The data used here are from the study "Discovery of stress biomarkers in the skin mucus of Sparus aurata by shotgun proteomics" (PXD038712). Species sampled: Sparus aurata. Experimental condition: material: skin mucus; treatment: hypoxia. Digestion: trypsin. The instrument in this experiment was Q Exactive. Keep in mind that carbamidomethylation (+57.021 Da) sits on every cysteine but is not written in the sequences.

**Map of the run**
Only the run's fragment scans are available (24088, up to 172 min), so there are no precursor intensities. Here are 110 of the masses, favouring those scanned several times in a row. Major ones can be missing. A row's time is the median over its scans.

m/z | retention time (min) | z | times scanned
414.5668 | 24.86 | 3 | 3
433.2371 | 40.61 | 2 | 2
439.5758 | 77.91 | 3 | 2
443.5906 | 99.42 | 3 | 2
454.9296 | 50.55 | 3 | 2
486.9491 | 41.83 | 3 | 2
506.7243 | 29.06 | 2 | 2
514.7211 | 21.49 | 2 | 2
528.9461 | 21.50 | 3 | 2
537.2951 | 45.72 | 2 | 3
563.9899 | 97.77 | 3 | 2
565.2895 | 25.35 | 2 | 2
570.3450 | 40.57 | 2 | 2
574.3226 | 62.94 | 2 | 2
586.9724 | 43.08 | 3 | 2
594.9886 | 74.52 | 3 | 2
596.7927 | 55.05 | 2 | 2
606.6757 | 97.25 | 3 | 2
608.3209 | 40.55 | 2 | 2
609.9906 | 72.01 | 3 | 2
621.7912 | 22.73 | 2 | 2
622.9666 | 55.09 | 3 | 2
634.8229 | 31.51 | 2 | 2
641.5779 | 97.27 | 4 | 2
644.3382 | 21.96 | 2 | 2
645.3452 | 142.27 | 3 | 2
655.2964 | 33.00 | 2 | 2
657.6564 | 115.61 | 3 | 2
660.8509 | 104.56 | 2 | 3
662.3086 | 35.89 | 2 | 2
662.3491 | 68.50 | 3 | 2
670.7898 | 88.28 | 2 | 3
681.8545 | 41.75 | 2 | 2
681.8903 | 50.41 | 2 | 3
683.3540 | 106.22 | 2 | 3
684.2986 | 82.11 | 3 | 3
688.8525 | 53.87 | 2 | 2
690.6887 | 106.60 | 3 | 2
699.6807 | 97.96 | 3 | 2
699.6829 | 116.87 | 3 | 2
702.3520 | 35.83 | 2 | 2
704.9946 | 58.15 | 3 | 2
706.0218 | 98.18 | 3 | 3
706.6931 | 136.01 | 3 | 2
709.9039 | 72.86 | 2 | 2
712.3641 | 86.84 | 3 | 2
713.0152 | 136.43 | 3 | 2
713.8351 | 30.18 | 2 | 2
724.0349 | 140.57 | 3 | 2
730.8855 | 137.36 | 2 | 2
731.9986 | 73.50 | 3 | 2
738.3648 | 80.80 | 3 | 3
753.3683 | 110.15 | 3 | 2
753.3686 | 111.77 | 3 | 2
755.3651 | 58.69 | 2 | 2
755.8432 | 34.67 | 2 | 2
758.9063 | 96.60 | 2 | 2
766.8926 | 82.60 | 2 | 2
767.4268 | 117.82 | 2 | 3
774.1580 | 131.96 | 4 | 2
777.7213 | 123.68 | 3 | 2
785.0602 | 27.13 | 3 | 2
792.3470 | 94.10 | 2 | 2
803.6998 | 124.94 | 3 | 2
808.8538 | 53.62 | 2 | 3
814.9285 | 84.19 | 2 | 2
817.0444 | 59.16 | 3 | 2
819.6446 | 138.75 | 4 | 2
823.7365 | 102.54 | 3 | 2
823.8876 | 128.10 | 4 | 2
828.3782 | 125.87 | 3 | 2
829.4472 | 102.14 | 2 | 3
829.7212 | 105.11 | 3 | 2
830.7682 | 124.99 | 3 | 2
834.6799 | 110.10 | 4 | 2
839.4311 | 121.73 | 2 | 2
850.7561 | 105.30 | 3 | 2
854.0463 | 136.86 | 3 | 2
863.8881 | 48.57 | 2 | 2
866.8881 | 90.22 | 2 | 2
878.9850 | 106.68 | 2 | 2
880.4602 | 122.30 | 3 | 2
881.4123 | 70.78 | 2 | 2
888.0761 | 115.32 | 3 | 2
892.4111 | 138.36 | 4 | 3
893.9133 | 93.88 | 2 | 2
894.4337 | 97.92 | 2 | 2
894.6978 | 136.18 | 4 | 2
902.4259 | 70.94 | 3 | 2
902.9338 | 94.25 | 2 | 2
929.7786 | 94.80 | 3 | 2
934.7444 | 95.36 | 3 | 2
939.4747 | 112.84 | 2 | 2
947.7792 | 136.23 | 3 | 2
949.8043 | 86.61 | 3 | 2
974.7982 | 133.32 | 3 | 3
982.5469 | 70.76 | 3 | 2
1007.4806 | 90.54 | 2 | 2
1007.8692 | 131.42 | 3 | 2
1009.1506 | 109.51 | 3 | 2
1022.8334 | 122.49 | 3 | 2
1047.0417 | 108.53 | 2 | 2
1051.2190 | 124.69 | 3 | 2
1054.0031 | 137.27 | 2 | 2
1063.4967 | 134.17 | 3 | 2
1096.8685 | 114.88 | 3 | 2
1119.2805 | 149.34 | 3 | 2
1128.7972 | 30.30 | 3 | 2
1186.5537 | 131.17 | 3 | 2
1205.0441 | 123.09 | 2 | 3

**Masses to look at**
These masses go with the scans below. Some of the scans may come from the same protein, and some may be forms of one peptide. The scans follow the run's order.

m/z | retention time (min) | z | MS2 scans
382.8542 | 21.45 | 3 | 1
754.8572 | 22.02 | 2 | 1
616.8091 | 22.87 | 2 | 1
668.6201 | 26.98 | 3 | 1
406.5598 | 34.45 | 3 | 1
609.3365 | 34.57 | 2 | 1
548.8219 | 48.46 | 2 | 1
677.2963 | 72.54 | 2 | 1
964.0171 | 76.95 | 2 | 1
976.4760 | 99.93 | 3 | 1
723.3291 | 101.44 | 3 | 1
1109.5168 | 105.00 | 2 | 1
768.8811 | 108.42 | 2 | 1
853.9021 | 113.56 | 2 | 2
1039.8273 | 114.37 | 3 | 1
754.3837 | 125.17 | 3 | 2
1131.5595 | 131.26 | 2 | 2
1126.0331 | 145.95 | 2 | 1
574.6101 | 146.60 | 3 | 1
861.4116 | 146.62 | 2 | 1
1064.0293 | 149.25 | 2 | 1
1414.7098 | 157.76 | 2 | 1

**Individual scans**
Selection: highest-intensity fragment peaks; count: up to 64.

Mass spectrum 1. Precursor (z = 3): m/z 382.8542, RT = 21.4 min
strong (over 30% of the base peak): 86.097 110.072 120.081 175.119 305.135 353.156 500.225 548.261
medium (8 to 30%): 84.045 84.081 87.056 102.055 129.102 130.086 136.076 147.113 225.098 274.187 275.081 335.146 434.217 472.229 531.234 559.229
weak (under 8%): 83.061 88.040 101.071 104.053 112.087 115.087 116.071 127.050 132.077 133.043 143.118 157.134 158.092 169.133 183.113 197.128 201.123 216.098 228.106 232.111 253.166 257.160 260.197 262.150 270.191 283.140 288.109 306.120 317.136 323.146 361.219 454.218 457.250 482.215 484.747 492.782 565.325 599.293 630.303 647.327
Best candidate: HSQFVNCVR (secure, 99%)
Interpreted peaks:
175.119  y1
274.187  y2
434.217  y3
548.261  y4
647.327  y5
225.098  b2
353.156  b3
500.225  b4
599.293  b5
158.092  y1-NH3
257.160  y2-NH3
531.234  y4-NH3
630.303  y5-NH3
335.146  b3-H2O
482.215  b4-H2O
472.229  a4
216.098  int(SQ)
275.081  int(NC)
84.045  Q-NH3 immonium
87.056  N immonium
101.071  Q immonium
110.072  H immonium
112.087  R-NH3 immonium
120.081  F immonium
133.043  C(cam) immonium

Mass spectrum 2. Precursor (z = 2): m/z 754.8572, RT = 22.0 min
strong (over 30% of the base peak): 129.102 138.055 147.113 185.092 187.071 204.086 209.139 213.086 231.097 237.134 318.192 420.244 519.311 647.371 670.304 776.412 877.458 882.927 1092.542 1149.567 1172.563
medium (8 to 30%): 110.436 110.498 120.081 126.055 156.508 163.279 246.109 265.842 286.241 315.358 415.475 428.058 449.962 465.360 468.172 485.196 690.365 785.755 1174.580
Best candidate: ETEGSQTEGAVSSVK (secure, 99%)
Interpreted peaks:
147.113  y1
420.244  y4
519.311  y5
647.371  y7
776.412  y8
877.458  y9
1092.542  y11
1149.567  y12
231.097  b2
129.102  y1-H2O
213.086  b2-H2O
187.071  int(EG)

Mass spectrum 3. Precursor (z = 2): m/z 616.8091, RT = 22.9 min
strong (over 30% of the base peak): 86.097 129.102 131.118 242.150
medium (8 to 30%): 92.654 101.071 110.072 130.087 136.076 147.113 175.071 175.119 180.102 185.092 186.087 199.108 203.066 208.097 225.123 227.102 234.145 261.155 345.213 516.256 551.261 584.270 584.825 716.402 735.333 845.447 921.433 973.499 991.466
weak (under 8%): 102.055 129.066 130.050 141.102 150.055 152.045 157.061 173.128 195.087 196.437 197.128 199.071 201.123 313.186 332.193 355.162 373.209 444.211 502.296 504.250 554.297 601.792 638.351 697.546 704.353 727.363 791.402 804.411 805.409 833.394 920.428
Best candidate: LQASESDLQNK (secure, 99%)
Interpreted peaks:
147.113  y1
261.155  y2
502.296  y4
704.353  y6
833.394  y7
920.428  y8
991.466  y9
242.150  b2
313.186  b3
129.102  y1-H2O
130.087  y1-NH3
551.261  y10-H2O++
225.123  b2-NH3
444.211  int(SDLQ)
86.097  L/I immonium
101.071  Q immonium
102.055  E immonium
921.433  y8 13C

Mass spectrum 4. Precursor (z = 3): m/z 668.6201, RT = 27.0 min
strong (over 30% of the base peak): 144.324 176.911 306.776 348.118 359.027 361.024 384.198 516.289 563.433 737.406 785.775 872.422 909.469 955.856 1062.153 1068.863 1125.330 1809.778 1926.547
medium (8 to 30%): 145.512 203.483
Best candidate: TQSQQCDSCPMQQLHR (uncertain, 60%)
Interpreted peaks:
909.469  y7

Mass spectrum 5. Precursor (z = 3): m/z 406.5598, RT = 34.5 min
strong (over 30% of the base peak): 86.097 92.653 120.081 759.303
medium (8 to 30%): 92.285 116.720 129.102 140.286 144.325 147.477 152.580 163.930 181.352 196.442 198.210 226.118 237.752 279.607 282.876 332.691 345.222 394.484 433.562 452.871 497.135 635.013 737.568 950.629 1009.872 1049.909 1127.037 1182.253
Best candidate: KAPAGFDSVVAR (uncertain, 60%)
Interpreted peaks:
345.222  y3
120.081  F immonium

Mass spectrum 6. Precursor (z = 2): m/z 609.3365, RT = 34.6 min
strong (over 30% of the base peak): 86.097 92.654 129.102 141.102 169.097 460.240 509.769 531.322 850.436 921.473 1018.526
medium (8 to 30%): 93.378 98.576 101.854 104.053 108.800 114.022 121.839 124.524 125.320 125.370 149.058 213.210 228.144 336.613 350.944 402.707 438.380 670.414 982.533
Best candidate: KAPAGFDSVVAR (probable, 90%)
Interpreted peaks:
531.322  y5
850.436  y8
921.473  y9
1018.526  y10
509.769  y10++
228.144  y2-H2O

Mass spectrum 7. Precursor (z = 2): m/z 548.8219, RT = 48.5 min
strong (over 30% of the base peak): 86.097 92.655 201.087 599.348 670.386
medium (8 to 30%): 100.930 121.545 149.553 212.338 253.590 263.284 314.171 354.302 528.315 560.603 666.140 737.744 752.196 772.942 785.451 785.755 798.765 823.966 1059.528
Best candidate: EALLAAGPQVK (secure, 99%)
Interpreted peaks:
528.315  y5
599.348  y6
670.386  y7
201.087  b2
314.171  b3
86.097  L/I immonium

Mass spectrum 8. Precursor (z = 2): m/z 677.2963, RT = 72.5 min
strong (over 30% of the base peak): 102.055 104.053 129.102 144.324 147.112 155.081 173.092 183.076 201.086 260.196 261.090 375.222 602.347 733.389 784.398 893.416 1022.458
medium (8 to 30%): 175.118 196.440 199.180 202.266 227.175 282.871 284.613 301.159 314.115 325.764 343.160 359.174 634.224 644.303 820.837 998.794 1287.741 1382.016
Best candidate: EAMECMNLDIK (secure, 99%)
Interpreted peaks:
147.112  y1
260.196  y2
375.222  y3
602.347  y5
733.389  y6
893.416  y7
1022.458  y8
201.086  b2
129.102  y1-H2O
183.076  b2-H2O
314.115  b3-H2O
102.055  a1
173.092  a2
261.090  int(ME)
343.160  int(NLD)
359.174  int(MNL)
104.053  M immonium

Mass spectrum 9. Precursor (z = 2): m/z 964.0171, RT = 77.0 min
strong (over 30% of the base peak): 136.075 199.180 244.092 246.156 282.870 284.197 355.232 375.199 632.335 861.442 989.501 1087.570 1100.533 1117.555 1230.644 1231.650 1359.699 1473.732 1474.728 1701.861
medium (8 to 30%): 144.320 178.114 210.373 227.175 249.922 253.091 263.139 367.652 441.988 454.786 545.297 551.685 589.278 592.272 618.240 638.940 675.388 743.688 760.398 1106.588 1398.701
Best candidate: IIGAVDQIQQTQSGLEAR (secure, 99%)
Interpreted peaks:
246.156  y2
375.199  y3
545.297  y5
632.335  y6
760.398  y7
861.442  y8
989.501  y9
1117.555  y10
1230.644  y11
1473.732  y13
227.175  b2
284.197  b3
355.232  b4
1100.533  y10-NH3
199.180  a2
244.092  int(DQ)
1474.728  y13 13C

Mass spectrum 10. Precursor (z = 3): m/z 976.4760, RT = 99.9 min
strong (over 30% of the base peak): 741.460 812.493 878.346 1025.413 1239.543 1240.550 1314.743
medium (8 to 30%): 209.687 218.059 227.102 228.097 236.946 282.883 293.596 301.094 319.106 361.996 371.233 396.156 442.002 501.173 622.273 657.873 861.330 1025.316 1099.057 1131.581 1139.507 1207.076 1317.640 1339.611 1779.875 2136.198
Best candidate: EGISQTDTTNTFCGTPEYLAPEVLRK (uncertain, 60%)
Interpreted peaks:
741.460  y6
371.233  y6++
812.493  y7
1314.743  y11
657.873  y11++
1779.875  y15
1099.057  y19++
1207.076  y21++
Probably co-isolated: GCTMYVTLFPCNECAK (2+, m/z 975.92): b2 218.059, b3 319.106, y7 878.346, y8 1025.413, y10 1239.543

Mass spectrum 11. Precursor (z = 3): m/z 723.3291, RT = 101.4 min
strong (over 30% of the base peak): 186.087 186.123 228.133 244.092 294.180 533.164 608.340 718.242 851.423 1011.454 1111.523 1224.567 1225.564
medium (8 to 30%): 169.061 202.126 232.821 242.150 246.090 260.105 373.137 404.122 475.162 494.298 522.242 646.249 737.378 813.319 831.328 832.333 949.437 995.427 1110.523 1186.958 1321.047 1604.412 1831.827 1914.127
Best candidate: GQCDQELINVCNENSLFK (secure, 99%)
Interpreted peaks:
294.180  y2
494.298  y4
608.340  y5
737.378  y6
851.423  y7
1011.454  y8
1110.523  y9
1224.567  y10
186.087  b2
718.242  b6
831.328  b7
169.061  b2-NH3
813.319  b7-H2O
228.133  int(IN)
244.092  int(DQ)
260.105  int(VC)
373.137  int(DQE)
404.122  int(QCD)
533.164  int(CDQE)
1225.564  y10 13C

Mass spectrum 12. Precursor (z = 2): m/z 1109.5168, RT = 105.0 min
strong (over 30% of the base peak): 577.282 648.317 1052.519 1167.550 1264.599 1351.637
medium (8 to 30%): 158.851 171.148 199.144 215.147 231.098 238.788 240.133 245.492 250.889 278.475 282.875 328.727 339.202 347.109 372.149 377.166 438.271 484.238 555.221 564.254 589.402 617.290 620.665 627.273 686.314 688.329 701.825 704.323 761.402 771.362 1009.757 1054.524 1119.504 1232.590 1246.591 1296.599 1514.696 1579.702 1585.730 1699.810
Best candidate: GTITEMAYSPN[+0.9840]GAYLATVDDK (secure, 99%)
Interpreted peaks:
377.166  y3
577.282  y5
648.317  y6
761.402  y7
1052.519  y10
1167.550  y11
1264.599  y12
1351.637  y13
1514.696  y14
1585.730  y15
704.323  b7
1246.591  y12-H2O
484.238  b5-H2O
686.314  b7-H2O
231.098  int(TE)
617.290  int(PN[+0.9840]GAYL)

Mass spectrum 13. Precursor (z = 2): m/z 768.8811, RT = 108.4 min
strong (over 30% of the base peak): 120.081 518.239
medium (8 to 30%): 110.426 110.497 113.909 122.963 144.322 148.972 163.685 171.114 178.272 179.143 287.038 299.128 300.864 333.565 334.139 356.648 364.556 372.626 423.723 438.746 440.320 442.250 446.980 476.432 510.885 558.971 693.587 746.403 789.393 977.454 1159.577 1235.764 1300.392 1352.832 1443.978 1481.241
Best candidate: ADFLLGMATVPNCK (probable, 90%)
Interpreted peaks:
518.239  y4
789.393  y7
977.454  y9
334.139  b3
120.081  F immonium

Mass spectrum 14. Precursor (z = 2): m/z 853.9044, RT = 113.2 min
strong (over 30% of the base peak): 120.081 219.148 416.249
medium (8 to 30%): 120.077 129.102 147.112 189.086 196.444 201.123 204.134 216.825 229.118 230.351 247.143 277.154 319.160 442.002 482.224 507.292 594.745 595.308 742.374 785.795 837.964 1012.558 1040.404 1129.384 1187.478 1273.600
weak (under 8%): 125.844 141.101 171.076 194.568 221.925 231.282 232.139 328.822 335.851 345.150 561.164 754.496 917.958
Best candidate: FVTSGGDGMIFIYDGK (probable, 90%)
Interpreted peaks:
147.112  y1
204.134  y2
319.160  y3
482.224  y4
595.308  y5
742.374  y6
247.143  b2
129.102  y1-H2O
219.148  a2
171.076  int(TS-H2O)
189.086  int(TS)
201.123  int(VT)
277.154  int(IY)
120.081  F immonium

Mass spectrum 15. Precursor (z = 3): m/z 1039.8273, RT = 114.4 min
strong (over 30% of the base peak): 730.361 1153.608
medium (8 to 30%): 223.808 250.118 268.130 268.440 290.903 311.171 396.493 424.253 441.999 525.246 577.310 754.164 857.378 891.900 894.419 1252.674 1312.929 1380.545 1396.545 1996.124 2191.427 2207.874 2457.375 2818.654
Best candidate: VNDHYEVCDTYPSTLAVPVNIPDEELK (uncertain, 60%)
Interpreted peaks:
730.361  y6
1153.608  y10
577.310  y10++
1252.674  y11
857.378  b7
1396.545  b11
311.171  int(PVN)
424.253  int(PVNI)

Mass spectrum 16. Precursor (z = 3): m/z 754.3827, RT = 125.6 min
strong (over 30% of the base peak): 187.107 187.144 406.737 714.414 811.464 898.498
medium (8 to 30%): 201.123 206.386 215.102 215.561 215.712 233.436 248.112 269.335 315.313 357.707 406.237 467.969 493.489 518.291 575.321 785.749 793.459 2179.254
Best candidate: DVSSLDSFGNLEVSPPVTVNGK (uncertain, 60%)
Interpreted peaks:
518.291  y5
714.414  y7
357.707  y7++
811.464  y8
406.237  y8++
898.498  y9
215.102  b2
793.459  y8-H2O
187.107  a2
201.123  int(SL)

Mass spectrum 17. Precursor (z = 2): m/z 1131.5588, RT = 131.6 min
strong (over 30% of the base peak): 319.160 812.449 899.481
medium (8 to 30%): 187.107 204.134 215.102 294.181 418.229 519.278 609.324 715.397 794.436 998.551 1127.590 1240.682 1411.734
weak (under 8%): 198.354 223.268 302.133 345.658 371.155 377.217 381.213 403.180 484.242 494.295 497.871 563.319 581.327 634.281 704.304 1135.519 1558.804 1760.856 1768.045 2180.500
Best candidate: DVSSLDSFGNLEVSPPVTVN[+0.9840]GK (secure, 98%)
Interpreted peaks:
204.134  y2
319.160  y3
418.229  y4
519.278  y5
715.397  y7
812.449  y8
899.481  y9
998.551  y10
1127.590  y11
1240.682  y12
1411.734  y14
1558.804  y15
1760.856  y17
215.102  b2
302.133  b3
704.304  b7
1135.519  b11
794.436  y8-H2O
371.155  b4-H2O
484.242  b5-H2O
187.107  a2
294.181  int(PPV)
381.213  int(VSPP)
403.180  int(SSLD)
494.295  int(PPVTV)
609.324  int(PPVTVN[+0.9840])

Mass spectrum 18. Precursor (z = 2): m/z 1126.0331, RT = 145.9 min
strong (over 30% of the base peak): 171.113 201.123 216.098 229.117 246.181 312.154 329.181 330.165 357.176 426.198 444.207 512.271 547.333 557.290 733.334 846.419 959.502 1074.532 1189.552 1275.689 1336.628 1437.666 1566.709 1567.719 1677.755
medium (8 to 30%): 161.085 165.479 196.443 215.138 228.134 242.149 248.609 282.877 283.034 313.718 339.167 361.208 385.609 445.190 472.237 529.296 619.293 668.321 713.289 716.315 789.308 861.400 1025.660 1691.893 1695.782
Best candidate: DITNLQETFDDIINEEDVK (secure, 99%)
Interpreted peaks:
246.181  y2
361.208  y3
619.293  y5
733.334  y6
846.419  y7
959.502  y8
1074.532  y9
1189.552  y10
1336.628  y11
1437.666  y12
1566.709  y13
229.117  b2
330.165  b3
444.207  b4
557.290  b5
472.237  y4-H2O
716.315  y6-NH3
1677.755  y14-NH3
312.154  b3-H2O
426.198  b4-H2O
668.321  b6-NH3
201.123  a2
529.296  a5
215.138  int(IT)
216.098  int(TN)
228.134  int(NL)
242.149  int(LQ)
329.181  int(ITN)
339.167  int(INE-H2O)
357.176  int(INE)
1567.719  y13 13C

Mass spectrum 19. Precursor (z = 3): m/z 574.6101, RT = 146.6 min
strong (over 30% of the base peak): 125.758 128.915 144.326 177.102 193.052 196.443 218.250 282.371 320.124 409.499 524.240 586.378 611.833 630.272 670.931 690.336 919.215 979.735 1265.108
Best candidate: GFDVLEEIEAAMNQR (uncertain, 60%)
Interpreted peaks:
690.336  y6
320.124  b3
177.102  a2

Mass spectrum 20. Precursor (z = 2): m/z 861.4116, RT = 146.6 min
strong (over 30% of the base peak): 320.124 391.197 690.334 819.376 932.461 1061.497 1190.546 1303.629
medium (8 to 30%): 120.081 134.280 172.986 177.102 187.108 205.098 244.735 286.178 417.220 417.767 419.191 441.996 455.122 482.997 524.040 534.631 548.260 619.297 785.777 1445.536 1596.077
Best candidate: GFDVLEEIEAAMNQR (secure, 99%)
Interpreted peaks:
417.220  y3
548.260  y4
619.297  y5
690.334  y6
819.376  y7
932.461  y8
1061.497  y9
1190.546  y10
1303.629  y11
205.098  b2
320.124  b3
419.191  b4
177.102  a2
391.197  a4
120.081  F immonium

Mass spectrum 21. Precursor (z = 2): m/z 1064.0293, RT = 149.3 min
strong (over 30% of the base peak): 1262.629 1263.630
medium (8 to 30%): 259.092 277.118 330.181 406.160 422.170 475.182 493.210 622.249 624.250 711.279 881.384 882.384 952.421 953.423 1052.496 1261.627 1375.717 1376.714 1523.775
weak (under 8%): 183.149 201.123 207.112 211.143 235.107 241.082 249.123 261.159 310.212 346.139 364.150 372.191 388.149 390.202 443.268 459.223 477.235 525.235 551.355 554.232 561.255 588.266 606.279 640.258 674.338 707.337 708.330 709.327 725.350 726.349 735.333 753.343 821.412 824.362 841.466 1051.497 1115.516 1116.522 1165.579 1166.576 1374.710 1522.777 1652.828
Best candidate: LSFEEFLPLVAGLSMACDK (secure, 99%)
Interpreted peaks:
422.170  y3
493.210  y4
624.250  y5
711.279  y6
824.362  y7
881.384  y8
952.421  y9
1051.497  y10
1261.627  y12
1374.710  y13
201.123  b2
477.235  b4
606.279  b5
753.343  b6
330.181  b3-H2O
459.223  b4-H2O
588.266  b5-H2O
735.333  b6-H2O
725.350  a6
310.212  int(PLV)
346.139  int(SFE-H2O)
364.150  int(SFE)
372.191  int(EFL-H2O)
388.149  int(FEE-H2O)
390.202  int(EFL)
406.160  int(FEE)
551.355  int(PLVAGL)
882.384  y8 13C

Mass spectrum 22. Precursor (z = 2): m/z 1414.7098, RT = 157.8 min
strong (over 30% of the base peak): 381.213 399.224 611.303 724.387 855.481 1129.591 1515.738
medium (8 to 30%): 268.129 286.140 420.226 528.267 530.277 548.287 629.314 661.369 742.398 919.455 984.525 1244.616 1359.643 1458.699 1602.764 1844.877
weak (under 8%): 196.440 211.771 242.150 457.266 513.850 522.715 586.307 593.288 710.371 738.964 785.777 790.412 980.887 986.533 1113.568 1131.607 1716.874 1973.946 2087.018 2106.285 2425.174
Best candidate: [+42.0106]-AATIETLLEEISGVDDPIEELQCLK (secure, 99%)
Interpreted peaks:
420.226  y3
548.287  y4
661.369  y5
790.412  y6
919.455  y7
1129.591  y9
1244.616  y10
1359.643  y11
1458.699  y12
1515.738  y13
1602.764  y14
1844.877  y16
1973.946  y17
2087.018  y18
286.140  b3
399.224  b4
528.267  b5
629.314  b6
742.398  b7
855.481  b8
984.525  b9
1113.568  b10
530.277  y4-H2O
268.129  b3-H2O
381.213  b4-H2O
611.303  b6-H2O
724.387  b7-H2O
242.150  int(LQ)
457.266  int(IETL)
710.371  int(PIEELQ)

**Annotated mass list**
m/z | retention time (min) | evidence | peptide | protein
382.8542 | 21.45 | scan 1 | HSQFVNCVR | WDR1
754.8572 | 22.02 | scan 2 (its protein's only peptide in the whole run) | ETEGSQTEGAVSSVK | Ribosomal RNA processing protein 1 homolog B-like (A0A671XTA2) (rests on one peptide)
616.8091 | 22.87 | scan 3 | LQASESDLQNK | TBC1D1
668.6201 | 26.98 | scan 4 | TQSQQCDSCPMQQLHR (uncertain) | TBC1D1, if the peptide is right
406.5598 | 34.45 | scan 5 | KAPAGFDSVVAR (uncertain) | PARP3, if the peptide is right
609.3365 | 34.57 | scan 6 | KAPAGFDSVVAR | PARP3
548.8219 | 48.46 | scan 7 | EALLAAGPQVK | PARP3
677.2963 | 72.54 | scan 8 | EAMECMNLDIK | PARP3
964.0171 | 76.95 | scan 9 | IIGAVDQIQQTQSGLEAR | CAVIN1
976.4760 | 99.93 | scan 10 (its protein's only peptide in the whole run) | EGISQTDTTNTFCGTPEYLAPEVLRK (uncertain) | SGK3, if the peptide is right (rests on one peptide)
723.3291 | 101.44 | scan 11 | GQCDQELINVCNENSLFK | cltca
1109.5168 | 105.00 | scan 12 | GTITEMAYSPN[+0.9840]GAYLATVDDK | WDR1
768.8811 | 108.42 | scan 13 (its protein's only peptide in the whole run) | ADFLLGMATVPNCK | casp8 (rests on one peptide)
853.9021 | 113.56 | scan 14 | FVTSGGDGMIFIYDGK | WDR1
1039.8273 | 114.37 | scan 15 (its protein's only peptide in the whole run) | VNDHYEVCDTYPSTLAVPVNIPDEELK (uncertain) | MTMR2, if the peptide is right (rests on one peptide)
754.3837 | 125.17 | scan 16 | DVSSLDSFGNLEVSPPVTVNGK (uncertain) | PADI1, if the peptide is right
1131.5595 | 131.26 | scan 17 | DVSSLDSFGNLEVSPPVTVN[+0.9840]GK | PADI1
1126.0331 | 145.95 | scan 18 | DITNLQETFDDIINEEDVK | C3/C5 convertase (A0A671VIF6)
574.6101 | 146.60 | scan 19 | GFDVLEEIEAAMNQR (uncertain) | PARP3, if the peptide is right
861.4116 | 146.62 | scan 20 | GFDVLEEIEAAMNQR | PARP3
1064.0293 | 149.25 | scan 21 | LSFEEFLPLVAGLSMACDK | Protein S100-A1-like (A0A671W834)
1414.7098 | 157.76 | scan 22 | [+42.0106]-AATIETLLEEISGVDDPIEELQCLK | PSMD5

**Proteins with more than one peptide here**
- Scans 1, 12 and 14: 3 peptides of WD repeat domain 1 (WDR1, A0A671UFW9). These scans cover residues 187-195, 203-218 and 490-510 of its 602 residues.
- Scans 6, 7, 8 and 20: 4 peptides of Poly [ADP-ribose] polymerase (PARP3, A0A671UE98). These scans cover residues 50-60, 217-227, 242-256 and 472-483 of its 545 residues. Scans 5 and 19 may belong here too.